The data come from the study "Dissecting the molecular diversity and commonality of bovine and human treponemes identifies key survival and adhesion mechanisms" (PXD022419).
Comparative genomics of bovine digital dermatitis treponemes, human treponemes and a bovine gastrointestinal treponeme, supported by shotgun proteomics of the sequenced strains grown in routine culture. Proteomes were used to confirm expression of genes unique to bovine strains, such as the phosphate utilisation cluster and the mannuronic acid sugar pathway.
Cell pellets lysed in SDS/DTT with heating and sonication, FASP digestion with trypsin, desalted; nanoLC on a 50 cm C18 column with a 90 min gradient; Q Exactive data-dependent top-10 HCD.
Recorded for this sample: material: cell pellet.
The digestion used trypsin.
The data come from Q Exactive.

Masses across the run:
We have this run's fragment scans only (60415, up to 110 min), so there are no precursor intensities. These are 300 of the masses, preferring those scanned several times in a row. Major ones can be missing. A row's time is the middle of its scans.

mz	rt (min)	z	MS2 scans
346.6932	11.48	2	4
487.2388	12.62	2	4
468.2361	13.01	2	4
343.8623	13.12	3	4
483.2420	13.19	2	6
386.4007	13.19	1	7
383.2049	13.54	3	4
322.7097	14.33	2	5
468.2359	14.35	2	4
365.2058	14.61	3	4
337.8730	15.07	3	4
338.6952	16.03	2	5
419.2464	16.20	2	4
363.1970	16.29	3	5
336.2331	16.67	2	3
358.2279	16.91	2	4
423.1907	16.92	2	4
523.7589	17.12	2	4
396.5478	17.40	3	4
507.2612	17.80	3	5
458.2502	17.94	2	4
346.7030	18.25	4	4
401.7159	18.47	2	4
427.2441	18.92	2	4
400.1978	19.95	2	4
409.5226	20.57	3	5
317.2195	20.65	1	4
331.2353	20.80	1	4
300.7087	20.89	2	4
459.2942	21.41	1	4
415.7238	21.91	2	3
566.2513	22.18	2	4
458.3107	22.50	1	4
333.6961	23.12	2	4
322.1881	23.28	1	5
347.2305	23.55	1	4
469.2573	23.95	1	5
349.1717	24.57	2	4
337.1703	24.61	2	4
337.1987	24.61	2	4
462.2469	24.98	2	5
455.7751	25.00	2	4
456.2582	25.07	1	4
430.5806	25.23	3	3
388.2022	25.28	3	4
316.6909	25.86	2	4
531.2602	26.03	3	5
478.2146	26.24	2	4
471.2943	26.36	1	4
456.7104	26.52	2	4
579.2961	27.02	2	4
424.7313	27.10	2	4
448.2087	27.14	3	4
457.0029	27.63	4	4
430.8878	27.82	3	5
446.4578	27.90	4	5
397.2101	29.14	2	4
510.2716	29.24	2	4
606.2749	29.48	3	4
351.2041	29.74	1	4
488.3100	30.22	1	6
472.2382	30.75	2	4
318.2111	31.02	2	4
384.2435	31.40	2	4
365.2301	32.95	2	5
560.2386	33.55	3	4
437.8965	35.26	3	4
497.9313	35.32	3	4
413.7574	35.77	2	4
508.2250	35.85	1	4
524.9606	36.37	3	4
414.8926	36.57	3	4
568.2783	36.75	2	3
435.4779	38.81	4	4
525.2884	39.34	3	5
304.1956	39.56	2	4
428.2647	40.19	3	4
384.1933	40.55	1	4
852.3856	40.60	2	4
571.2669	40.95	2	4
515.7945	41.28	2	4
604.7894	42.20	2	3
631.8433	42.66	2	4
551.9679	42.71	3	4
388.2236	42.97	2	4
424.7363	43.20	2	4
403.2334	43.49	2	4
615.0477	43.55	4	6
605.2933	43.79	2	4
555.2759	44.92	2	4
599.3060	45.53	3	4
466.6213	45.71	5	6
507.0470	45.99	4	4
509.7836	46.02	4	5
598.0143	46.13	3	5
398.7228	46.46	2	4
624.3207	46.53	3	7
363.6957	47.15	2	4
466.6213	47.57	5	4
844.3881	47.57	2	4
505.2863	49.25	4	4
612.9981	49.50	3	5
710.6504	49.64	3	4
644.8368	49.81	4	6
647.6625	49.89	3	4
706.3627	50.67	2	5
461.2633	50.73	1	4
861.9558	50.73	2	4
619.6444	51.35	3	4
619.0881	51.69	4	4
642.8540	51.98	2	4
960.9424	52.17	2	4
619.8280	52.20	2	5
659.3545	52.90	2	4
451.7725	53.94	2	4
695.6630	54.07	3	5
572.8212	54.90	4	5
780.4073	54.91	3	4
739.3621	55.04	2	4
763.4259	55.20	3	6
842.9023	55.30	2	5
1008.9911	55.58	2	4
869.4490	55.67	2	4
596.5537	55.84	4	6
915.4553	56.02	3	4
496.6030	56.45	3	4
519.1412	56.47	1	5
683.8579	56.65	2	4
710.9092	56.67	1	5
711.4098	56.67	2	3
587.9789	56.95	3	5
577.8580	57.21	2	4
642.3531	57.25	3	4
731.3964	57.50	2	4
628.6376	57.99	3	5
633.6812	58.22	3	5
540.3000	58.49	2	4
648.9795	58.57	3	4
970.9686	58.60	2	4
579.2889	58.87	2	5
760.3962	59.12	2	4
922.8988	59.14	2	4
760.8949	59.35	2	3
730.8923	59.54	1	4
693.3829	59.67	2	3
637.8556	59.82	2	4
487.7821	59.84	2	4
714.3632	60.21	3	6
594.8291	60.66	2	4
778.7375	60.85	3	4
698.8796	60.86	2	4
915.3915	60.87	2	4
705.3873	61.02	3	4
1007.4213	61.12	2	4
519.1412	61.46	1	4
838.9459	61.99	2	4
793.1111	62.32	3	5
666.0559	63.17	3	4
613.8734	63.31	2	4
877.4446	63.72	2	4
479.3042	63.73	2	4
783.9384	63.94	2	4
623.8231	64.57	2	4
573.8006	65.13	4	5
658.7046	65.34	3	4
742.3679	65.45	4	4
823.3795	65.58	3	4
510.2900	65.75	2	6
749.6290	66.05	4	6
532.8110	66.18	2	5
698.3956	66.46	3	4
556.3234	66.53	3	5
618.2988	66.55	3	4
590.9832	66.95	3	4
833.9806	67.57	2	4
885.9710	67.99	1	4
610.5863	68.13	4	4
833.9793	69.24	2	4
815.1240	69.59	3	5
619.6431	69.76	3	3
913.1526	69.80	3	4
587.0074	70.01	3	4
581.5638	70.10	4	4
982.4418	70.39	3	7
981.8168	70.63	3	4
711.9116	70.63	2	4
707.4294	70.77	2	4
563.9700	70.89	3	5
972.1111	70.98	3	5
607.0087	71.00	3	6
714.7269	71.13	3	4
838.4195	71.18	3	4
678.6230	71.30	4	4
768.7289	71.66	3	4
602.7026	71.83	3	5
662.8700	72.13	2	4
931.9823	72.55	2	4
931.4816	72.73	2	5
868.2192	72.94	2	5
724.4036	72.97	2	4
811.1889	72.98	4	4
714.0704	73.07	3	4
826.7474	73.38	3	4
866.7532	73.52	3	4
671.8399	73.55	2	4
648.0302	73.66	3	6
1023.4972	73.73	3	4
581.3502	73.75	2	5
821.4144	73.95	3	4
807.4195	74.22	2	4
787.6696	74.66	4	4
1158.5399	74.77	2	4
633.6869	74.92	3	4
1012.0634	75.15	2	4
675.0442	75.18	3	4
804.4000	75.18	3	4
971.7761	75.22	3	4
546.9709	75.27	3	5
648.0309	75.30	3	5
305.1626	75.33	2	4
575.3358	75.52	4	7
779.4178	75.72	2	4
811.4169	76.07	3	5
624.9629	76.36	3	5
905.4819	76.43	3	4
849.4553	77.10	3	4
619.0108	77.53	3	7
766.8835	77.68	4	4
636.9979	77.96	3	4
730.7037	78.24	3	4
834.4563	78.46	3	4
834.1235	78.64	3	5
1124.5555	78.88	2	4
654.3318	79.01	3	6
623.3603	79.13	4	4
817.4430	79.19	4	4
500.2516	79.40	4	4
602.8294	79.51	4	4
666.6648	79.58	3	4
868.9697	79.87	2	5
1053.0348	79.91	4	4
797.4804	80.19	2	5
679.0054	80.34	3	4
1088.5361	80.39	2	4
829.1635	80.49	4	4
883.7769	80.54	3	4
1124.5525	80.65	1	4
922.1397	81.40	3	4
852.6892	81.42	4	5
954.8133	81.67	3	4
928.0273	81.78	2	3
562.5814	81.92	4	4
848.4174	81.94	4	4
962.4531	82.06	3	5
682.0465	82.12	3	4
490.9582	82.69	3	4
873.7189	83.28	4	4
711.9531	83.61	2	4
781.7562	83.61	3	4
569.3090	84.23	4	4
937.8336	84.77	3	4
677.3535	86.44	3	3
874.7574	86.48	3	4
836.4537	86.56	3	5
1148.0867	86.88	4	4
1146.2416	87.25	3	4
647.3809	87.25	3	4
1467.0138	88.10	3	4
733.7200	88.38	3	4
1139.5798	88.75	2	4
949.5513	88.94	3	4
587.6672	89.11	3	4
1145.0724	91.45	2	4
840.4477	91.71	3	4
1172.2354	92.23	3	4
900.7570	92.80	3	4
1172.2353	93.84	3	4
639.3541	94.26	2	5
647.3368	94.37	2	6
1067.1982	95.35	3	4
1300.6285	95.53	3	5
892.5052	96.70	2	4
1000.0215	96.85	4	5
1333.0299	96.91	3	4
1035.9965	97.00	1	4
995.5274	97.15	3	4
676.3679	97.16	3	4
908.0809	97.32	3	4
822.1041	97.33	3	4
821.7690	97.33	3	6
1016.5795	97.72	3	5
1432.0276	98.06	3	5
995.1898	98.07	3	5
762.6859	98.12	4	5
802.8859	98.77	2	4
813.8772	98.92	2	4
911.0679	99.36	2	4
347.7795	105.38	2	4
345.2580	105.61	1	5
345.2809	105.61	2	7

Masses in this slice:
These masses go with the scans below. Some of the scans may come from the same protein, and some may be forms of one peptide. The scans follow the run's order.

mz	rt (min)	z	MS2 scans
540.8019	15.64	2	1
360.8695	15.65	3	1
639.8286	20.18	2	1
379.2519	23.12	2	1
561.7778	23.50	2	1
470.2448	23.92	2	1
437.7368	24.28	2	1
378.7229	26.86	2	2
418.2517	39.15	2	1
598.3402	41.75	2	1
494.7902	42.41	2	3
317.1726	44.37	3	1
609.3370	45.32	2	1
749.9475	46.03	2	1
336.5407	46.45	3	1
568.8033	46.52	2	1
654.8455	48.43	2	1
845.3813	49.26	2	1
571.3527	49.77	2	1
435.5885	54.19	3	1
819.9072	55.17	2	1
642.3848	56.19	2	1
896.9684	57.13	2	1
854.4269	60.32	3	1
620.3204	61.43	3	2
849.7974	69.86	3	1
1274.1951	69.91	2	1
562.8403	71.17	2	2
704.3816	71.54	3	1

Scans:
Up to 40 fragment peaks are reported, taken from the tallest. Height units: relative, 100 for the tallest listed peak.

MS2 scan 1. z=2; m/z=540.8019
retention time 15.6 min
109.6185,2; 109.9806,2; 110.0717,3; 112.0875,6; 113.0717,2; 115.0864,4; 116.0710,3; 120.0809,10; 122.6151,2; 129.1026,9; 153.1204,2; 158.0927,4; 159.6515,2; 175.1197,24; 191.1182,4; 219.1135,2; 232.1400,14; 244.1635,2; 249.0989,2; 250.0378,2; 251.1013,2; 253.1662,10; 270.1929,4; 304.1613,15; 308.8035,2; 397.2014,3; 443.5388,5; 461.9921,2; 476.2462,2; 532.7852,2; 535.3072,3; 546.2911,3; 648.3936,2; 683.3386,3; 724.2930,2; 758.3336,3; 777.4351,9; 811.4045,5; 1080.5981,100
Peptide call: IRQHLEER
Probability: 0.99
From: NAD(P)/FAD-dependent oxidoreductase (FUT82_15030, A0AAE6IVV9, Treponema phagedenis)
Identified fragments: 175.1197: y1+, 304.1613: y2+, 253.1662: b2-NH3+, 777.4351: b6+, 112.0875: immonium R-NH3, 811.4045: y6+, 158.0927: y1-NH3+, 270.1929: b2+, 535.3072: b4+, 546.2911: y4+, 110.0717: immonium H, 397.2014: y6-H2O++, 683.3386: y5+, 648.3936: b5+

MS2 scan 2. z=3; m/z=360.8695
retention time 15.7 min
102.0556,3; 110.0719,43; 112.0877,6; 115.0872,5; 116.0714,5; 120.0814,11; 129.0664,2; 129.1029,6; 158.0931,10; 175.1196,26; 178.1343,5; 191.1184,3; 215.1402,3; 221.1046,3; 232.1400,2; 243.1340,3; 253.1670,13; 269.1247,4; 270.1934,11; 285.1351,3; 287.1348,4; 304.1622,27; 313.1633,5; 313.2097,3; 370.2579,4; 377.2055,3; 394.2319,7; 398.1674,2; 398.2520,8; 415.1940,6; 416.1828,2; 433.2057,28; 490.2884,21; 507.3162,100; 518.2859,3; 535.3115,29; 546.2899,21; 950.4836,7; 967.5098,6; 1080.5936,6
Same neutral mass as scan 1, in a different charge state and at about the same time. Recurring here: that scan's b2+, b4+, y1+, y2+ and y4+.
Peptide call: IRQHLEER
Probability: 0.99
From: NAD(P)/FAD-dependent oxidoreductase (FUT82_15030, A0AAE6IVV9, Treponema phagedenis)
Identified fragments: 507.3162: a4+, 110.0719: immonium H, 535.3115: b4+, 433.2057: y3+, 304.1622: y2+, 175.1196: y1+, 546.2899: y4+, 253.1670: b2-NH3+, 270.1934: b2+, 158.0931: y1-NH3+, 398.2520: b3+, 950.4836: y7-NH3+, 967.5098: y7+, 1080.5936: precursor+, 112.0877: immonium R-NH3, 415.1940: y3-H2O+, 287.1348: y2-NH3+, 370.2579: a3+, 518.2859: b4-NH3+, 243.1340: int LE, 102.0556: immonium E, 191.1184: b3-NH3++, 215.1402: int LE-CO, 416.1828: y3-NH3+

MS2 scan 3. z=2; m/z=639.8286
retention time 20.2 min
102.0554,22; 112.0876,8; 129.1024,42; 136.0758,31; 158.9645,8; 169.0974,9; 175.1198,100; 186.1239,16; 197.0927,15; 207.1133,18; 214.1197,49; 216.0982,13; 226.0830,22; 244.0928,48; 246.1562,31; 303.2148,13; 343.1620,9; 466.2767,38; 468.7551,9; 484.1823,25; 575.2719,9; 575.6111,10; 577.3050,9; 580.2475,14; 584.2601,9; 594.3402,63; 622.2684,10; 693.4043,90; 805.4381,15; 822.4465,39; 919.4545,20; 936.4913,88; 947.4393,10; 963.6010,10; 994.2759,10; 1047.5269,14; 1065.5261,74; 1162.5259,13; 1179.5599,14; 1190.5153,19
Peptide call: VNENEVQYKR
Probability: 0.99
From: NAD(P)/FAD-dependent oxidoreductase (FUT82_15030, A0AAE6IVV9, Treponema phagedenis)
Identified fragments: 175.1198: y1+, 693.4043: y5+, 936.4913: y7+, 1065.5261: y8+, 594.3402: y4+, 214.1197: b2+, 244.0928: int NE, 822.4465: y6+, 466.2767: y3+, 136.0758: immonium Y, 226.0830: int NE-H2O, 102.0554: immonium E, 919.4545: y7-NH3+, 186.1239: a2+, 197.0927: b2-NH3+, 1047.5269: y8-H2O+, 1179.5599: y9+, 216.0982: int NE-CO, 303.2148: y2+, 343.1620: b3+, 577.3050: y4-NH3+, 468.7551: y7++, 112.0876: immonium R-NH3

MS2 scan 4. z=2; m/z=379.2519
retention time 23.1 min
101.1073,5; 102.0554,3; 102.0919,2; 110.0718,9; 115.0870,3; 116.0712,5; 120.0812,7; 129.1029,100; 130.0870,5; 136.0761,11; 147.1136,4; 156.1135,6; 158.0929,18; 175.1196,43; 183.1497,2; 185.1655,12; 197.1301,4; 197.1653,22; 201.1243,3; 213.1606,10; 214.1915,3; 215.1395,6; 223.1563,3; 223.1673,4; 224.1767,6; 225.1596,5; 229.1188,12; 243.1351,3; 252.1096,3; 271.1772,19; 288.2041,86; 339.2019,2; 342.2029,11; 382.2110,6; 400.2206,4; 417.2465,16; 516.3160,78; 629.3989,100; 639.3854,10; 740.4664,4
Peptide call: KLALANK
Probability: 0.55
From: 1-deoxy-D-xylulose 5-phosphate reductoisomerase (dxr, A0A0B7GUM0, Treponema phagedenis), if the peptide is right
Identified fragments: 629.3989: y6+, 129.1029: y1-H2O+, 516.3160: y5+, 224.1767: b2-H2O+, 101.1073: a1+, 130.0870: y1-NH3+, 225.1596: b2-NH3+, 147.1136: y1+, 214.1915: a2+

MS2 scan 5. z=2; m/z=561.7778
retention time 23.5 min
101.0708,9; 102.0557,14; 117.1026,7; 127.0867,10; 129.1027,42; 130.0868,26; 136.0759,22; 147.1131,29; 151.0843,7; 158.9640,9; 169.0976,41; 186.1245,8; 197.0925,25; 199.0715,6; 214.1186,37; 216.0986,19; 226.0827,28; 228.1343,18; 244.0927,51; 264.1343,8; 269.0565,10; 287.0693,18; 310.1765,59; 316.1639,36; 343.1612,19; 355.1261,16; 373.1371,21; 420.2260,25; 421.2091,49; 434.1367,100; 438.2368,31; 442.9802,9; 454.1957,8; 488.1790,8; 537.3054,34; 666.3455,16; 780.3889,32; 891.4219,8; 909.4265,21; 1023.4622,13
Relative to scan 3, this peptide measures about 156.10 Da lighter. Shared peaks include scan 3's b2+ and b3+. Moved by the same mass: that scan's y2+ to 147.1131 (y1+ here), y3+ to 310.1765 (y2+ here), y4+ to 438.2368 (y3+ here), y5+ to 537.3054 (y4+ here), y6+ to 666.3455 (y5+ here).
Peptide call: VNENEVQYK
Probability: 0.99
From: NAD(P)/FAD-dependent oxidoreductase (FUT82_15030, A0AAE6IVV9, Treponema phagedenis)
Identified fragments: 310.1765: y2+, 244.0927: int NE, 421.2091: y3-NH3+, 129.1027: y1-H2O+, 214.1186: b2+, 537.3054: y4+, 780.3889: y6+, 438.2368: y3+, 147.1131: y1+, 226.0827: int NE-H2O, 130.0868: y1-NH3+, 420.2260: y3-H2O+, 197.0925: b2-NH3+, 136.0759: immonium Y, 909.4265: y7+, 373.1371: int ENE, 343.1612: b3+, 216.0986: int NE-CO, 228.1343: int VQ, 666.3455: y5+, 355.1261: int ENE-H2O, 102.0557: immonium E, 101.0708: immonium Q, 186.1245: a2+, 891.4219: y7-H2O+

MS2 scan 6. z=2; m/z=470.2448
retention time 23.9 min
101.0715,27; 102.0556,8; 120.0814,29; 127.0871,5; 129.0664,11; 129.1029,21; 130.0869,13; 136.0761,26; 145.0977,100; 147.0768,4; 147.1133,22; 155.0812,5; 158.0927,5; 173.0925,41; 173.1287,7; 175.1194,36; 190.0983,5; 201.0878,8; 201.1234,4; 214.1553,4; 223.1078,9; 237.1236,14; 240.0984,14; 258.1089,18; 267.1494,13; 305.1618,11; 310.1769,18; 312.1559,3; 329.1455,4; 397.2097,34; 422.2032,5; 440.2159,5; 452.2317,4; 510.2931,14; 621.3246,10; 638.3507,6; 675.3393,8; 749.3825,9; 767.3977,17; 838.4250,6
Peptide call: TAEQISYK
Probability: 0.99
From: NAD(P)/FAD-dependent oxidoreductase (FUT82_15030, A0AAE6IVV9, Treponema phagedenis)
Identified fragments: 145.0977: a2+, 173.0925: b2+, 397.2097: y3+, 101.0715: immonium Q, 136.0761: immonium Y, 147.1133: y1+, 129.1029: y1-H2O+, 310.1769: y2+, 258.1089: int EQ, 767.3977: y6+, 240.0984: int EQ-H2O, 510.2931: y4+, 130.0869: y1-NH3+, 621.3246: y5-NH3+, 749.3825: y6-H2O+, 102.0556: immonium E, 201.0878: int AE, 173.1287: int IS-CO, 838.4250: y7+, 638.3507: y5+, 155.0812: b2-H2O+, 201.1234: int IS, 329.1455: int AEQ

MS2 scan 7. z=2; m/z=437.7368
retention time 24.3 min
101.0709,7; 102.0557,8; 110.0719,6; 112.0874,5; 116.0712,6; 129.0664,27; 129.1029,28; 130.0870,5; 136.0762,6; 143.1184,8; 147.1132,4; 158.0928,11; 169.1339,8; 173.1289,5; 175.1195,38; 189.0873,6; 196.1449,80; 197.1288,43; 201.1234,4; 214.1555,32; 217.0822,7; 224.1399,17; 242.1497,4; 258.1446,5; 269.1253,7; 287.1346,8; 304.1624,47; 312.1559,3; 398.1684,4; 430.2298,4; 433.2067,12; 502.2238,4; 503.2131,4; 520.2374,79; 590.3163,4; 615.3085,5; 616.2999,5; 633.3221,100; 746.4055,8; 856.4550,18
Peptide call: QILSEER
Probability: 0.99
From: Uncharacterized protein (FUT82_14435, A0AAE6IX86, Treponema phagedenis)
Identified fragments: 633.3221: y5+, 520.2374: y4+, 304.1624: y2+, 175.1195: y1+, 214.1555: a2+, 224.1399: b2-H2O+, 433.2067: y3+, 158.0928: y1-NH3+, 287.1346: y2-NH3+, 746.4055: y6+, 102.0557: immonium E, 101.0709: a1+, 217.0822: int SE, 189.0873: int SE-CO, 615.3085: y5-H2O+, 173.1289: int LS-CO, 616.2999: y5-NH3+, 112.0874: immonium R-NH3, 201.1234: int LS, 503.2131: y4-NH3+, 242.1497: b2+, 502.2238: y4-H2O+

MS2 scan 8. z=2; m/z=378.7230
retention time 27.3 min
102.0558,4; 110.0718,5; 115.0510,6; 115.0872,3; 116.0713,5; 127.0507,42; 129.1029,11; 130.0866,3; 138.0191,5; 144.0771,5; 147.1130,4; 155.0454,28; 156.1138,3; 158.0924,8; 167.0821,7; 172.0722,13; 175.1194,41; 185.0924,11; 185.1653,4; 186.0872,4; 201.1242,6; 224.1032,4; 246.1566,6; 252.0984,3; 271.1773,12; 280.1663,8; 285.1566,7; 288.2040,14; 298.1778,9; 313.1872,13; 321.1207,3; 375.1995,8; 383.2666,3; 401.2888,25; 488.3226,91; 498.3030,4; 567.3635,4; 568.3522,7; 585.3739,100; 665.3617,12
Peptide call: GNPSLLR
Probability: 0.95
From: Uncharacterized protein (FUT82_14435, A0AAE6IX86, Treponema phagedenis)
Identified fragments: 585.3739: y5+, 488.3226: y4+, 175.1194: y1+, 155.0454: b2-NH3+, 401.2888: y3+, 288.2040: y2+, 172.0722: b2+, 271.1773: y2-NH3+, 185.0924: int PS, 298.1778: int PSL, 280.1663: int PSL-H2O, 158.0924: y1-NH3+, 568.3522: y5-NH3+, 167.0821: int PS-H2O, 201.1242: int SL, 144.0771: a2+, 567.3635: y5-H2O+, 252.0984: b3-NH3+

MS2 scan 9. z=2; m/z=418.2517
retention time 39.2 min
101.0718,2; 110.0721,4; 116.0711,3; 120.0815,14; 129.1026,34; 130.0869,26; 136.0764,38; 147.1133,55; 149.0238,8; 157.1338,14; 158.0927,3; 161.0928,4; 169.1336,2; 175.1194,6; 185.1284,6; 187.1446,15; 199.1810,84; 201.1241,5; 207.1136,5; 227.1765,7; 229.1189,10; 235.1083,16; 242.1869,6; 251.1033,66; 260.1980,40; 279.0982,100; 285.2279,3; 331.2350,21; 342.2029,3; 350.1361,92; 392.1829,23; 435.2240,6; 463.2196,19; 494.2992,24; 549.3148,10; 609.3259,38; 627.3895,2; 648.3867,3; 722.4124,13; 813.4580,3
Peptide call: LIDYAIK
Probability: 0.99
From: NAD(P)/FAD-dependent oxidoreductase (FUT82_15030, A0AAE6IVV9, Treponema phagedenis)
Identified fragments: 279.0982: int DY, 350.1361: int DYA, 199.1810: a2+, 251.1033: int DY-CO, 147.1133: y1+, 260.1980: y2+, 609.3259: y5+, 136.0764: immonium Y, 129.1026: y1-H2O+, 130.0869: y1-NH3+, 494.2992: y4+, 392.1829: int IDY, 331.2350: y3+, 463.2196: int IDYA, 235.1083: int YA, 157.1338: int AI-CO, 722.4124: y6+, 229.1189: int ID, 227.1765: b2+, 242.1869: y2-H2O+, 185.1284: int AI, 207.1136: int YA-CO, 201.1241: int ID-CO, 342.2029: b3+

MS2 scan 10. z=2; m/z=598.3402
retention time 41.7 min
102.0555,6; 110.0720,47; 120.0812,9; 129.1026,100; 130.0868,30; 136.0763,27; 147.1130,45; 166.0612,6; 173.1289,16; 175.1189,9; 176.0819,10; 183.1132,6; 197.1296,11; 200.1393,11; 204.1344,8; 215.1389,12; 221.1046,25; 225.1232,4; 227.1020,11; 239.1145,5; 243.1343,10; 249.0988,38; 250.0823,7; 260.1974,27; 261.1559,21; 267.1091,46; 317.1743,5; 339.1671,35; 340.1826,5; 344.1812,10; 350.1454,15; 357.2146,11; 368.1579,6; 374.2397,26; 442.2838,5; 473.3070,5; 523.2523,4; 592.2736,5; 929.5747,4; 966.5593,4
Peptide call: EHTLELVNLK
Probability: 0.99
From: NAD(P)/FAD-dependent oxidoreductase (FUT82_15030, A0AAE6IVV9, Treponema phagedenis)
Identified fragments: 129.1026: y1-H2O+, 110.0720: immonium H, 267.1091: b2+, 147.1130: y1+, 249.0988: b2-H2O+, 130.0868: y1-NH3+, 260.1974: y2+, 374.2397: y3+, 350.1454: b3-H2O+, 215.1389: int TL, 197.1296: int TL-H2O, 357.2146: y3-NH3+, 243.1343: int LE, 344.1812: int TLE, 102.0555: a1+, 368.1579: b3+, 592.2736: b5-H2O+, 239.1145: a2+, 473.3070: y4+, 929.5747: y8+, 225.1232: int LE-H2O

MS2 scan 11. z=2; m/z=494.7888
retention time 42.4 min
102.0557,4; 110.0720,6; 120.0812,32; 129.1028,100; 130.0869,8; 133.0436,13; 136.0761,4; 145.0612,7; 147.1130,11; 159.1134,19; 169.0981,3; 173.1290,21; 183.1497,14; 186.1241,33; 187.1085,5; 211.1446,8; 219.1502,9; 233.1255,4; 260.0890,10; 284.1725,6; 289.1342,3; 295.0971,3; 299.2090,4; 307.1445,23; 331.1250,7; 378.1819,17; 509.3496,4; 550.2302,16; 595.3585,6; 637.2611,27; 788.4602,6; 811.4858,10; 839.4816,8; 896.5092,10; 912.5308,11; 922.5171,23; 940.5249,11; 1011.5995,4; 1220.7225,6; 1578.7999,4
Peptide call: unidentified
A peptide near this m/z would explain some peaks: LGKPLIDRPFTVSGDAC[+57.0215]K (4+, m/z 494.27): 147.1130: y1+, 299.2090: b3+, 307.1445: y2+, 378.1819: y3+, 550.2302: y5+, 637.2611: y6+, 1578.7999: y14+

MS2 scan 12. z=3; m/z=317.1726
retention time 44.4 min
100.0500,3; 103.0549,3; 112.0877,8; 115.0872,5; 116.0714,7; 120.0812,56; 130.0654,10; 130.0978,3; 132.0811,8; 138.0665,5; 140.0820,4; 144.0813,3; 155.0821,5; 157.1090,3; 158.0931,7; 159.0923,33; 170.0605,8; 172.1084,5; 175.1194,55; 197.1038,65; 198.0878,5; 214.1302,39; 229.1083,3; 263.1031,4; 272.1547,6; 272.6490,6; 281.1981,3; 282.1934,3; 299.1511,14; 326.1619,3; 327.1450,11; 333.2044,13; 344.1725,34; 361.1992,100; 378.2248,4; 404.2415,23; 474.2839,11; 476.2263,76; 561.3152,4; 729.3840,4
Peptide call: GRFDLWR
Probability: 0.98
From: NAD(P)/FAD-dependent oxidoreductase (FUT82_15030, A0AAE6IVV9, Treponema phagedenis)
Identified fragments: 361.1992: b3+, 476.2263: b4+, 197.1038: b2-NH3+, 120.0812: immonium F, 175.1194: y1+, 214.1302: b2+, 344.1725: b3-NH3+, 159.0923: immonium W, 333.2044: a3+, 474.2839: y3+, 112.0877: immonium R-NH3, 158.0931: y1-NH3+, 263.1031: int FD, 157.1090: y1-H2O+

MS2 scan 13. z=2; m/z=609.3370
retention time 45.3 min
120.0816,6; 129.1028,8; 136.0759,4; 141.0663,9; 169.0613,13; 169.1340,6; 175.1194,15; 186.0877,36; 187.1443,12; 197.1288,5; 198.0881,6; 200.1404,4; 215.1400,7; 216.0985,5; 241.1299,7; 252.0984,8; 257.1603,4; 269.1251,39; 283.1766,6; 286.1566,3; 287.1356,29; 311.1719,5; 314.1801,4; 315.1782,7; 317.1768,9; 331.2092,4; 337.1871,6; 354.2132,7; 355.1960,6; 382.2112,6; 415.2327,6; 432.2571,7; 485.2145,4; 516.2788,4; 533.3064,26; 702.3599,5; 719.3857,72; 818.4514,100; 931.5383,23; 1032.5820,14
Peptide call: ANTIVWTTGVR
Probability: 0.99
From: NAD(P)/FAD-dependent oxidoreductase (FUT82_15030, A0AAE6IVV9, Treponema phagedenis)
Identified fragments: 818.4514: y7+, 719.3857: y6+, 269.1251: b3-H2O+, 186.0877: b2+, 287.1356: b3+, 533.3064: y5+, 931.5383: y8+, 175.1194: y1+, 1032.5820: y9+, 169.0613: b2-NH3+, 187.1443: int TI-CO, 432.2571: y4+, 215.1400: int TI, 198.0881: int NT-H2O, 415.2327: y4-NH3+, 382.2112: b4-H2O+, 216.0985: int NT, 702.3599: y6-NH3+, 197.1288: int TI-H2O, 516.2788: y5-NH3+, 331.2092: y3+, 257.1603: y2-NH3+, 314.1801: y3-NH3+, 286.1566: int VW

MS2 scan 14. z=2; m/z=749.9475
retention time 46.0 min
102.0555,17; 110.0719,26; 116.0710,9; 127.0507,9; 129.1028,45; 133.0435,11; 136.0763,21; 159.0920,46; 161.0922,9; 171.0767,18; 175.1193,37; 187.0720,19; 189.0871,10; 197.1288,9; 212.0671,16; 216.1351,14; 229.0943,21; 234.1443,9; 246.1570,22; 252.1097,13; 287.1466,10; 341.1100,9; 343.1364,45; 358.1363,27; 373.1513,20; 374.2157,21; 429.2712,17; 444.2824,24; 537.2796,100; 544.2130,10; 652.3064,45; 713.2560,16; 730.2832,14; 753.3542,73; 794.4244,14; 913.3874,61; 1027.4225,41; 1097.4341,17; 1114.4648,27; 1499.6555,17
Peptide call: SKNVTILLDAPISK
Probability: 0.60
From: NAD(P)/FAD-dependent oxidoreductase (FUT82_15030, A0AAE6IVV9, Treponema phagedenis), if the peptide is right
Identified fragments: 129.1028: y1-H2O+, 444.2824: y4+, 216.1351: b2+, 234.1443: y2+
Likely interfering peptide: NGGEWGEITSTSNC[+57.0215]TDYQAR (3+, m/z 749.32): 175.1193: y1+, 229.0943: b3+, 246.1570: y2+, 358.1363: b4+, 374.2157: y3+, 537.2796: y4+, 544.2130: b5+, 652.3064: y5+, 730.2832: b7+, 753.3542: y6+, 913.3874: y7+, 1027.4225: y8+, 1114.4648: y9+

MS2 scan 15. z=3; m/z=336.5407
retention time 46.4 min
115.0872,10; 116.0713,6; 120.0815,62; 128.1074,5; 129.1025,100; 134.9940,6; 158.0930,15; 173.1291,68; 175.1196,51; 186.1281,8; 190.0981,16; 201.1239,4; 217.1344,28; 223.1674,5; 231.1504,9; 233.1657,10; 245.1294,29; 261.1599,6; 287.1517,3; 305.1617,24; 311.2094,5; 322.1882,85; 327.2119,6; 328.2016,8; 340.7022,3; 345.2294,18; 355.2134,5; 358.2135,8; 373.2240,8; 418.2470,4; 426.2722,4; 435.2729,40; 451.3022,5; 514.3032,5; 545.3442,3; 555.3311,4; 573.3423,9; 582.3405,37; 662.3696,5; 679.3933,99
Peptide call: SLKPFIFR
Probability: 0.99
From: NAD(P)/FAD-dependent oxidoreductase (FUT82_15030, A0AAE6IVV9, Treponema phagedenis)
Identified fragments: 679.3933: y5+, 322.1882: y2+, 173.1291: a2+, 120.0815: immonium F, 175.1196: y1+, 435.2729: y3+, 582.3405: y4+, 245.1294: int PF, 217.1344: int PF-CO, 305.1617: y2-NH3+, 158.0930: y1-NH3+, 233.1657: int FI-CO, 573.3423: b5+, 358.2135: int PFI, 373.2240: int KPF, 261.1599: int FI, 662.3696: y5-NH3+, 311.2094: b3-H2O+, 201.1239: b2+, 426.2722: b4+, 418.2470: y3-NH3+, 555.3311: b5-H2O+, 545.3442: a5+

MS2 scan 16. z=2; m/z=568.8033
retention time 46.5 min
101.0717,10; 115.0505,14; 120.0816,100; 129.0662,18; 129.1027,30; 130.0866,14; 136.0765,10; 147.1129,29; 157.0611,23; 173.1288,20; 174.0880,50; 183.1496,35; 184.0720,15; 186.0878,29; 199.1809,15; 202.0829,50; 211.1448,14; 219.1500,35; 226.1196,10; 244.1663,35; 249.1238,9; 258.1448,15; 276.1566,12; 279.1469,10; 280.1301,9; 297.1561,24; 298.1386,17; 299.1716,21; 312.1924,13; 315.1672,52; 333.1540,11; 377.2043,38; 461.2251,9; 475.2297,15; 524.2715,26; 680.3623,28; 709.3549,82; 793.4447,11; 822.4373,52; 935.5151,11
Peptide call: NSLIGQFTEK
Probability: 0.99
From: Uncharacterized protein (FUT82_14435, A0AAE6IX86, Treponema phagedenis)
Identified fragments: 120.0816: immonium F, 709.3549: y6+, 822.4373: y7+, 315.1672: b3+, 174.0880: a2+, 202.0829: b2+, 377.2043: y3+, 129.1027: y1-H2O+, 147.1129: y1+, 186.0878: int GQ, 524.2715: y4+, 297.1561: b3-H2O+, 299.1716: int IGQ, 298.1386: b3-NH3+, 258.1448: y2-H2O+, 184.0720: b2-H2O+, 130.0866: y1-NH3+, 276.1566: y2+, 333.1540: int GQF, 935.5151: y8+, 101.0717: immonium Q, 249.1238: int FT

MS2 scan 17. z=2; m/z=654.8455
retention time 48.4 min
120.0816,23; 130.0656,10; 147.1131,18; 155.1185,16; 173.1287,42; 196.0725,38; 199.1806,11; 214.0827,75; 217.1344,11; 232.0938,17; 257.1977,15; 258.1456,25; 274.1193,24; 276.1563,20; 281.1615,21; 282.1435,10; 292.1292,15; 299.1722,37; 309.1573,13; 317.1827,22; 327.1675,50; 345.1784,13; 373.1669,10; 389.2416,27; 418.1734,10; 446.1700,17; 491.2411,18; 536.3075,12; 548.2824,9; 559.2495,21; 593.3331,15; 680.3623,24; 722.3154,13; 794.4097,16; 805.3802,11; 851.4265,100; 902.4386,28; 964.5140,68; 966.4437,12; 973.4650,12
Peptide call: GSSIIGNSGFLEK
Probability: 0.99
From: NAD(P)/FAD-dependent oxidoreductase (FUT82_15030, A0AAE6IVV9, Treponema phagedenis)
Identified fragments: 851.4265: y8+, 214.0827: b3-H2O+, 964.5140: y9+, 327.1675: b4-H2O+, 902.4386: b10-H2O+, 389.2416: y3+, 258.1456: y2-H2O+, 680.3623: y6+, 274.1193: int SGF-H2O, 120.0816: immonium F, 317.1827: a4+, 276.1563: y2+, 147.1131: y1+, 232.0938: b3+, 794.4097: y7+, 292.1292: int SGF, 593.3331: y5+, 345.1784: b4+, 536.3075: y4+

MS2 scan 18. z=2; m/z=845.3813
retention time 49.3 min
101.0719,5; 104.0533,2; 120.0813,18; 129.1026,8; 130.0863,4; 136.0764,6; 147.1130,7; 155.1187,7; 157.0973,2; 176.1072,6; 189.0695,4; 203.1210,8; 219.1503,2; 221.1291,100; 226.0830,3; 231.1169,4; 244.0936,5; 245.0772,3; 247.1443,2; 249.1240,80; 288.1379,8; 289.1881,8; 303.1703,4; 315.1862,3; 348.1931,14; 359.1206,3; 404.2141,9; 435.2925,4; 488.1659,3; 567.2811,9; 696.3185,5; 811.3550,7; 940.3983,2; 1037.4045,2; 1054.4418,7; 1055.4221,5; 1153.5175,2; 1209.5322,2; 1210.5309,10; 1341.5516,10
Peptide call: unidentified

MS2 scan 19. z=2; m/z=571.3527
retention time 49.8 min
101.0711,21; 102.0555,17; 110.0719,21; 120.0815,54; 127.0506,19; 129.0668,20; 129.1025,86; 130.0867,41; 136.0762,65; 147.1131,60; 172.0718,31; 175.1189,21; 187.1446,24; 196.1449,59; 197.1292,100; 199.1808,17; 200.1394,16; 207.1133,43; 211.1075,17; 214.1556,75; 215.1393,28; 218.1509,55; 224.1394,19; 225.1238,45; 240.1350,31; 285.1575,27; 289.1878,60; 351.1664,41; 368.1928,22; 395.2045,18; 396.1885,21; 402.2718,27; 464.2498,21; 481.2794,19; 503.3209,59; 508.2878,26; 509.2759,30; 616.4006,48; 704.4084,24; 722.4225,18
Peptide call: QLGNIITIAAK
Probability: 0.99
From: Uncharacterized protein (FUT82_14435, A0AAE6IX86, Treponema phagedenis)
Identified fragments: 197.1292: int IT-H2O, 129.1025: y1-H2O+, 214.1556: a2+, 289.1878: y3+, 147.1131: y1+, 503.3209: y5+, 218.1509: y2+, 616.4006: y6+, 225.1238: b2-NH3+, 130.0867: y1-NH3+, 172.0718: int GN, 509.2759: b5-NH3+, 215.1393: int IT, 402.2718: y4+, 285.1575: int LGN, 508.2878: b5-H2O+, 187.1446: int IT-CO, 396.1885: b4-NH3+, 101.0711: a1+, 224.1394: b2-H2O+, 722.4225: b7-H2O+, 395.2045: b4-H2O+, 200.1394: y2-H2O+

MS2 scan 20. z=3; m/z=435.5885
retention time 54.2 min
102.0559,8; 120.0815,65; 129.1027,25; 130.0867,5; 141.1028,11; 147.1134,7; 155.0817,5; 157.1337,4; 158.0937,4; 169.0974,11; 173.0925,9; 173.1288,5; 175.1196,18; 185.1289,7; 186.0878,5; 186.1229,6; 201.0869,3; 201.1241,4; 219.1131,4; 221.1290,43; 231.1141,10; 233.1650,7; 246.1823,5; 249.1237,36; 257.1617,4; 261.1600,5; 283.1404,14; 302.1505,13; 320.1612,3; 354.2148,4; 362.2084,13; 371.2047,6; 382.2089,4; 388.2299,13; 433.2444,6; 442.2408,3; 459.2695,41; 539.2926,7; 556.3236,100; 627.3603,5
Peptide call: AEDIKLIFEVK
Probability: 0.90
From: Uncharacterized protein (FUT82_14435, A0AAE6IX86, Treponema phagedenis)
Identified fragments: 120.0815: immonium F, 129.1027: y1-H2O+, 173.0925: a2+, 102.0559: immonium E, 147.1134: y1+, 539.2926: b5-H2O+, 246.1823: y2+, 130.0867: y1-NH3+, 201.0869: b2+
Likely interfering peptide: TFIAFTAPANVR (3+, m/z 436.58): 175.1196: y1+, 249.1237: b2+, 362.2084: b3+, 388.2299: y3+, 433.2444: b4+, 459.2695: y4+, 556.3236: y5+, 627.3603: y6+

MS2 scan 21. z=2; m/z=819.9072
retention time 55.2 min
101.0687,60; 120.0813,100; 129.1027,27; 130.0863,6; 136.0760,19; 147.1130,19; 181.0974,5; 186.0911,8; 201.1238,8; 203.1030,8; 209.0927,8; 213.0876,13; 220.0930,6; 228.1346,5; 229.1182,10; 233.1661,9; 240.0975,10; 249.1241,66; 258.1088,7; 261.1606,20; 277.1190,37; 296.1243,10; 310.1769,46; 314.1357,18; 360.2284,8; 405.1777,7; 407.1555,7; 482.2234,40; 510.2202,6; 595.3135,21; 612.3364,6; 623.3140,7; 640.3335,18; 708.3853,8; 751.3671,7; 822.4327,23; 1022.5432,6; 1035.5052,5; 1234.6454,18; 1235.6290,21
Peptide call: FEQPDTVNLIGDYK
Probability: 0.99
From: Uncharacterized protein (FUT82_14435, A0AAE6IX86, Treponema phagedenis)
Identified fragments: 120.0813: immonium F, 249.1241: a2+, 310.1769: y2+, 482.2234: y4+, 277.1190: b2+, 129.1027: y1-H2O+, 822.4327: y7+, 595.3135: y5+, 136.0760: immonium Y, 147.1130: y1+, 1234.6454: y11+, 640.3335: int PDTVNL, 314.1357: int PDT, 213.0876: int PD, 240.0975: int EQ-H2O, 296.1243: int PDT-H2O, 708.3853: y6+, 201.1238: int TV, 258.1088: int EQ, 405.1777: b3+, 130.0863: y1-NH3+, 1022.5432: y9+, 228.1346: int NL

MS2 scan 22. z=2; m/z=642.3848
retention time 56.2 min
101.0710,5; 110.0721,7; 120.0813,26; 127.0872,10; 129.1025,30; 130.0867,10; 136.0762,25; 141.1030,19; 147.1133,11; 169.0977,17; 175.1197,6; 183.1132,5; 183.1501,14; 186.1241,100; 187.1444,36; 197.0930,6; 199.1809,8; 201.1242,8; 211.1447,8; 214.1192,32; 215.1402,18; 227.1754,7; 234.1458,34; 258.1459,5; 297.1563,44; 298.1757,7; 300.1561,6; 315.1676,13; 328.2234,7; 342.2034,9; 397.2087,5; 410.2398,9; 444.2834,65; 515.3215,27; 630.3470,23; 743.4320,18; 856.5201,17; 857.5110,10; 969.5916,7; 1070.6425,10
Peptide call: NVTILLDAPISK
Probability: 0.99
From: NAD(P)/FAD-dependent oxidoreductase (FUT82_15030, A0AAE6IVV9, Treponema phagedenis)
Identified fragments: 186.1241: a2+, 444.2834: y4+, 297.1563: b3-H2O+, 187.1444: int TI-CO, 234.1458: y2+, 214.1192: b2+, 129.1025: y1-H2O+, 515.3215: y5+, 630.3470: y6+, 141.1030: int AP-CO, 743.4320: y7+, 215.1402: int TI, 169.0977: int AP, 856.5201: y8+, 183.1501: int PI-CO, 315.1676: b3+, 147.1133: y1+, 1070.6425: y10+, 130.0867: y1-NH3+, 410.2398: b4-H2O+, 342.2034: int LLD, 201.1242: int VT, 199.1809: int IL-CO, 211.1447: int PI, 328.2234: int TIL, 298.1757: int PIS, 227.1754: int IL, 197.0930: b2-NH3+, 300.1561: int LDA, 397.2087: int LDAP, 183.1132: int VT-H2O

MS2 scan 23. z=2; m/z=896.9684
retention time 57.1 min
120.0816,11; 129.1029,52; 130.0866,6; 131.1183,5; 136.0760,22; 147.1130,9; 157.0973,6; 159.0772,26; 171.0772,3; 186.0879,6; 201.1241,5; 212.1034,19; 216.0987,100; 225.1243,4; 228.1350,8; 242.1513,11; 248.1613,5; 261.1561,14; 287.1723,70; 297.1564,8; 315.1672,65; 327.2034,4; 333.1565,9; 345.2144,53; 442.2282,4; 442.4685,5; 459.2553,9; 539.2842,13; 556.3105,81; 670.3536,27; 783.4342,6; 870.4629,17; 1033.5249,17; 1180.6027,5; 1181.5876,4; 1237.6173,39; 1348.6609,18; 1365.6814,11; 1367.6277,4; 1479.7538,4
Peptide call: SAGVIQGFYSLNPNPTK
Probability: 0.99
From: Uncharacterized protein (FUT82_14435, A0AAE6IX86, Treponema phagedenis)
Identified fragments: 216.0987: b3+, 556.3105: b6+, 287.1723: a4+, 315.1672: b4+, 345.2144: y3+, 129.1029: y1-H2O+, 1237.6173: b12+, 670.3536: y6+, 159.0772: b2+, 136.0760: immonium Y, 212.1034: int NP, 1348.6609: y12-NH3+, 870.4629: y8+, 1033.5249: y9+, 539.2842: b6-NH3+, 242.1513: int IQ, 1365.6814: y12+, 120.0816: immonium F, 147.1130: y1+, 459.2553: y4+, 333.1565: int QGF, 228.1350: int LN, 297.1564: b4-H2O+, 157.0973: int GV, 186.0879: int QG, 130.0866: y1-NH3+, 783.4342: y7+, 201.1241: int SL, 1180.6027: y10+, 248.1613: y2+, 442.2282: y4-NH3+, 327.2034: y3-H2O+

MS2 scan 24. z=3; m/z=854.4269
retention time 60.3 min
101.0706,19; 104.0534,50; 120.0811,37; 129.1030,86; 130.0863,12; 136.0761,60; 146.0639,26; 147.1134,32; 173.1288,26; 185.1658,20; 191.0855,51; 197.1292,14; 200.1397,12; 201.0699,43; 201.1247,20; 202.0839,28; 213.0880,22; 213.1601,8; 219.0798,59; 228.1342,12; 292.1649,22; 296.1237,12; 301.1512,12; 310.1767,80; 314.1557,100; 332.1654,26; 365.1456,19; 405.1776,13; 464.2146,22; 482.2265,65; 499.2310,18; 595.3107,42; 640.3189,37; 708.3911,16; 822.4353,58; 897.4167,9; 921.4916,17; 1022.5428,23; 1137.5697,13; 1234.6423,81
Compared with scan 21, this peptide measures about 922.46 Da heavier. The peaks in common include that scan's y1+, y2+, y4+, y5+, y6+, y7+, y9+ and y11+.
Peptide call: MSIVSNYKFEQPDTVNLIGDYK
Probability: 0.99
From: Uncharacterized protein (FUT82_14435, A0AAE6IX86, Treponema phagedenis)
Identified fragments: 314.1557: b3-H2O+, 129.1030: y1-H2O+, 1234.6423: y11+, 310.1767: y2+, 482.2265: y4+, 136.0761: immonium Y, 219.0798: b2+, 822.4353: y7+, 191.0855: a2+, 104.0534: immonium M, 201.0699: b2-H2O+, 595.3107: y5+, 120.0811: immonium F, 147.1134: y1+, 202.0839: int SN, 332.1654: b3+, 173.1288: int SI-CO, 1022.5428: y9+, 213.0880: int PD, 292.1649: y2-H2O+, 464.2146: y4-H2O+, 201.1247: int SI, 185.1658: int IV-CO, 365.1456: int SNY, 101.0706: immonium Q, 921.4916: y8+, 708.3911: y6+, 1137.5697: y10+, 405.1776: int FEQ, 130.0863: y1-NH3+, 301.1512: int VSN, 228.1342: int NL, 200.1397: int NL-CO, 213.1601: int IV

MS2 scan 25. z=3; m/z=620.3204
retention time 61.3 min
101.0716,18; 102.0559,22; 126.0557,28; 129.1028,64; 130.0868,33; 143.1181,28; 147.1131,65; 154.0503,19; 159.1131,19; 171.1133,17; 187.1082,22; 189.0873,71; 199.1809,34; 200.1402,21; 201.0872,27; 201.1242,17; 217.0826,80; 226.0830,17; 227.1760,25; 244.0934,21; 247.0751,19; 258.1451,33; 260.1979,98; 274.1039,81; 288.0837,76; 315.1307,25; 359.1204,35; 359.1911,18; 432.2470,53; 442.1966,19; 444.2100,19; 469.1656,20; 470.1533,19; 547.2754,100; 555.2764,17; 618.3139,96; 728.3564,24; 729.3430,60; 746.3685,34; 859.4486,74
Peptide call: unknown

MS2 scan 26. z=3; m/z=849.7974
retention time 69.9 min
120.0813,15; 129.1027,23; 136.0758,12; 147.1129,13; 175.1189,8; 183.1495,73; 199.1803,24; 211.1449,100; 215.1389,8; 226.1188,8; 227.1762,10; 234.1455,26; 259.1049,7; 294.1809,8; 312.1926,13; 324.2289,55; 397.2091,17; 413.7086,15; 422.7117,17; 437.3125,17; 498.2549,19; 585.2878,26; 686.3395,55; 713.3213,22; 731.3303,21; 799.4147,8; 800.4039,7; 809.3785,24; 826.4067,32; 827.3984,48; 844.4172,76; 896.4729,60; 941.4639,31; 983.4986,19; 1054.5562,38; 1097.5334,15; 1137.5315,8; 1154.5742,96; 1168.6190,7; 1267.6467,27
Peptide call: VSGSNANTIPIIILGNSPITSTYSK
Probability: 0.99
From: Uncharacterized protein (FUT82_14435, A0AAE6IX86, Treponema phagedenis)
Identified fragments: 211.1449: int IP, 1154.5742: y11+, 844.4172: b9+, 183.1495: int IP-CO, 896.4729: y8+, 686.3395: y6+, 324.2289: int IPI, 827.3984: b9-NH3+, 1054.5562: b11+, 826.4067: b9-H2O+, 941.4639: b10+, 1267.6467: y12+, 234.1455: y2+, 585.2878: y5+, 199.1803: int II-CO, 129.1027: y1-H2O+, 713.3213: b8-H2O+, 731.3303: b8+, 983.4986: y9+, 498.2549: y4+, 397.2091: y3+, 437.3125: int IPII, 1097.5334: y10+, 147.1129: y1+, 312.1926: int TIP, 136.0758: immonium Y, 227.1762: int II, 1137.5315: y11-NH3+, 799.4147: y7+, 226.1188: b3-H2O+, 294.1809: int TIP-H2O, 215.1389: int TI, 259.1049: int GSN

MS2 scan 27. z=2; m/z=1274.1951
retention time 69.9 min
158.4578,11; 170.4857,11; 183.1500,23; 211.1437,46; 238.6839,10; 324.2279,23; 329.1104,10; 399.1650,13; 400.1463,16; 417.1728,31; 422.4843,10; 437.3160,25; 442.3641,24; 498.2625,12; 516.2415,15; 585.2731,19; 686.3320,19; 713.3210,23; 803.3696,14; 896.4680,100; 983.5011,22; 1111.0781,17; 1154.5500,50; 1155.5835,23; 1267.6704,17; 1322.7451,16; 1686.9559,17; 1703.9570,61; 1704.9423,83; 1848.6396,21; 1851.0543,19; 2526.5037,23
The same neutral mass as scan 26, in a different charge state and at about the same time. Recurring here: that scan's y4+, y6+, y8+, y9+, y11+ and y12+.
Peptide call: VSGSNANTIPIIILGNSPITSTYSK
Probability: 0.90
From: Uncharacterized protein (FUT82_14435, A0AAE6IX86, Treponema phagedenis)
Identified fragments: 896.4680: y8+, 1703.9570: y16+, 1154.5500: y11+, 211.1437: int IP, 713.3210: b8-H2O+, 324.2279: int IPI, 183.1500: int IP-CO, 983.5011: y9+, 686.3320: y6+, 1686.9559: y16-NH3+, 1267.6704: y12+, 516.2415: b6+, 498.2625: y4+

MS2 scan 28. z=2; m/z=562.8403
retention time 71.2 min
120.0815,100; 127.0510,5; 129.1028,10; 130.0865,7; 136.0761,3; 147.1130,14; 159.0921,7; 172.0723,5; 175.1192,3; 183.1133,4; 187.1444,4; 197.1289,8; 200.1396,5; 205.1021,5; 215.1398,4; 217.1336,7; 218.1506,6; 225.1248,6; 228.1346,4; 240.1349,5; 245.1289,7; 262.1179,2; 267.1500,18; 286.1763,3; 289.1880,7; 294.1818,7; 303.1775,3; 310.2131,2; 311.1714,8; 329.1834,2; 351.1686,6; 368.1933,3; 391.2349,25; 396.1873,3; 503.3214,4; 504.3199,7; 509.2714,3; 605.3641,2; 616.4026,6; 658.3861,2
Relative to scan 19, this peptide measures about 17.02 Da lighter. Recurring here: scan 19's y1+, y2+, y3+, y5+ and y6+.
Peptide call: [-17.0265]-QLGNIITIAAK
Probability: 0.99
From: Uncharacterized protein (FUT82_14435, A0AAE6IX86, Treponema phagedenis)
Identified fragments: 147.1130: y1+, 129.1028: y1-H2O+, 197.1289: a2+, 130.0865: y1-NH3+, 289.1880: y3+, 218.1506: y2+, 225.1248: b2+, 616.4026: y6+, 200.1396: y2-H2O+, 503.3214: y5+, 368.1933: a4+, 509.2714: b5+, 396.1873: b4+

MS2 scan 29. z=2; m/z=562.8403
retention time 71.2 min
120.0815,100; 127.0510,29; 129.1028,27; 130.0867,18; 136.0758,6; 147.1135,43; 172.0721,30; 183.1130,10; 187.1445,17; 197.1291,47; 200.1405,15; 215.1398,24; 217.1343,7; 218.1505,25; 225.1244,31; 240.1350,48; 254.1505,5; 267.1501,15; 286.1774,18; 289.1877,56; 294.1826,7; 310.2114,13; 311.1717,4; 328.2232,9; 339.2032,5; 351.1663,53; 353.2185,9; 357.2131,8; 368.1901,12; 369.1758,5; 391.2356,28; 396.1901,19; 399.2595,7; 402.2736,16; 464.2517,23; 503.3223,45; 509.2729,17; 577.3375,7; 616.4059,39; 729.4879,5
Same precursor as scan 28 and at about the same time. Shared peaks include scan 28's b2+, b4+, b5+, y1+, y2+, y3+, y5+ and y6+.
Peptide call: [-17.0265]-QLGNIITIAAK
Probability: 0.99
From: Uncharacterized protein (FUT82_14435, A0AAE6IX86, Treponema phagedenis)
Identified fragments: 289.1877: y3+, 197.1291: a2+, 503.3223: y5+, 147.1135: y1+, 616.4059: y6+, 225.1244: b2+, 172.0721: int GN, 129.1028: y1-H2O+, 218.1505: y2+, 215.1398: int IT, 396.1901: b4+, 130.0867: y1-NH3+, 286.1774: int TIA, 187.1445: int IT-CO, 509.2729: b5+, 402.2736: y4+, 200.1405: y2-H2O+, 310.2114: int IIT-H2O, 328.2232: int IIT, 357.2131: int TIAA, 399.2595: int ITIA, 729.4879: y7+, 254.1505: a3+

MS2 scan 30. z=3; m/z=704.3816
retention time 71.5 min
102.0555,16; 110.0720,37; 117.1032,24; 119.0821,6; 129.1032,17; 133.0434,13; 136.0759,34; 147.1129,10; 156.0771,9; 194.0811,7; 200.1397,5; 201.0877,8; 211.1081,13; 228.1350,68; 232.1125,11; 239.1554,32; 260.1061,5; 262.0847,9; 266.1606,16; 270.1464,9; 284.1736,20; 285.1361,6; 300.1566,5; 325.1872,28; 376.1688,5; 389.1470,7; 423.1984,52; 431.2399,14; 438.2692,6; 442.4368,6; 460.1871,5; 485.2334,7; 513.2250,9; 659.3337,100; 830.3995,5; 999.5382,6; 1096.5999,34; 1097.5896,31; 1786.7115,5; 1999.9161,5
Peptide call: VQITC[+57.0215]VEALPNLLPMFHK picked at isotope +1
Probability: 0.90
From: NAD(P)/FAD-dependent oxidoreductase (FUT82_15030, A0AAE6IVV9, Treponema phagedenis)
Identified fragments: 659.3337: y5+, 228.1350: b2+, 110.0720: immonium H, 1096.5999: y9+, 325.1872: int LPN, 284.1736: y2+, 129.1032: y1-H2O+, 102.0555: immonium E, 266.1606: y2-H2O+, 431.2399: y3+, 211.1081: b2-NH3+, 133.0434: immonium C(cam), 232.1125: int C[+57.0215]V-CO, 147.1129: y1+, 262.0847: int TC[+57.0215], 513.2250: int PMFH, 201.0877: int EA, 389.1470: int C[+57.0215]VE, 999.5382: y8+, 285.1361: int FH, 438.2692: int LPNL, 460.1871: int C[+57.0215]VEA, 300.1566: int VEA, 376.1688: int PMF, 260.1061: int C[+57.0215]V, 830.3995: b7+, 200.1397: a2+

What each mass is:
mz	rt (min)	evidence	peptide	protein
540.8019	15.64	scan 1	IRQHLEER	NAD(P)/FAD-dependent oxidoreductase (A0AAE6IVV9)
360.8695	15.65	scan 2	IRQHLEER	NAD(P)/FAD-dependent oxidoreductase (A0AAE6IVV9)
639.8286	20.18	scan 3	VNENEVQYKR	NAD(P)/FAD-dependent oxidoreductase (A0AAE6IVV9)
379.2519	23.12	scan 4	KLALANK (uncertain)	dxr, if the peptide is right
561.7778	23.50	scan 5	VNENEVQYK	NAD(P)/FAD-dependent oxidoreductase (A0AAE6IVV9)
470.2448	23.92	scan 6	TAEQISYK	NAD(P)/FAD-dependent oxidoreductase (A0AAE6IVV9)
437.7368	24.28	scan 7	QILSEER	Uncharacterized protein (A0AAE6IX86)
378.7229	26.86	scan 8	GNPSLLR	Uncharacterized protein (A0AAE6IX86)
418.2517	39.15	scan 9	LIDYAIK	NAD(P)/FAD-dependent oxidoreductase (A0AAE6IVV9)
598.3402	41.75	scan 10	EHTLELVNLK	NAD(P)/FAD-dependent oxidoreductase (A0AAE6IVV9)
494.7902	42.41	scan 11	unknown	-
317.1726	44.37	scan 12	GRFDLWR	NAD(P)/FAD-dependent oxidoreductase (A0AAE6IVV9)
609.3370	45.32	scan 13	ANTIVWTTGVR	NAD(P)/FAD-dependent oxidoreductase (A0AAE6IVV9)
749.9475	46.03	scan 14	SKNVTILLDAPISK (uncertain)	NAD(P)/FAD-dependent oxidoreductase (A0AAE6IVV9), if the peptide is right
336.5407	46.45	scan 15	SLKPFIFR	NAD(P)/FAD-dependent oxidoreductase (A0AAE6IVV9)
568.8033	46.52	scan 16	NSLIGQFTEK	Uncharacterized protein (A0AAE6IX86)
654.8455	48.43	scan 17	GSSIIGNSGFLEK	NAD(P)/FAD-dependent oxidoreductase (A0AAE6IVV9)
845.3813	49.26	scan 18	unknown	-
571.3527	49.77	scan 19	QLGNIITIAAK	Uncharacterized protein (A0AAE6IX86)
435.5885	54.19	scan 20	AEDIKLIFEVK	Uncharacterized protein (A0AAE6IX86)
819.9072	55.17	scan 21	FEQPDTVNLIGDYK	Uncharacterized protein (A0AAE6IX86)
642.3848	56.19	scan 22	NVTILLDAPISK	NAD(P)/FAD-dependent oxidoreductase (A0AAE6IVV9)
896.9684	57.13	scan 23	SAGVIQGFYSLNPNPTK	Uncharacterized protein (A0AAE6IX86)
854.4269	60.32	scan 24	MSIVSNYKFEQPDTVNLIGDYK	Uncharacterized protein (A0AAE6IX86)
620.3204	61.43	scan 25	unknown	-
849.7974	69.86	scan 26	VSGSNANTIPIIILGNSPITSTYSK	Uncharacterized protein (A0AAE6IX86)
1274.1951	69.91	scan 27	VSGSNANTIPIIILGNSPITSTYSK	Uncharacterized protein (A0AAE6IX86)
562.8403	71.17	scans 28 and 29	[-17.0265]-QLGNIITIAAK	Uncharacterized protein (A0AAE6IX86)
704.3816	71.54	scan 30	VQITC[+57.0215]VEALPNLLPMFHK picked at isotope +1	NAD(P)/FAD-dependent oxidoreductase (A0AAE6IVV9)

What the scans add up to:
- Scans 1, 2, 3, 5, 6, 9, 10, 12, 13, 15, 17, 22 and 30: 12 peptides of NAD(P)/FAD-dependent oxidoreductase (FUT82_15030, A0AAE6IVV9, Treponema phagedenis). These scans cover residues 81-88, 146-155, 160-167, 216-233, 235-241, 247-268, 277-300, 362-369 and 421-427 of its 427 residues. Scan 14 may belong here too.
- Scans 7, 8, 16, 19, 20, 21, 23, 24, 26, 27, 28 and 29: 9 peptides of Uncharacterized protein (FUT82_14435, A0AAE6IX86, Treponema phagedenis). These scans cover residues 52-61, 109-141, 145-151, 167-191, 198-214, 241-247 and 258-268 of its 288 residues.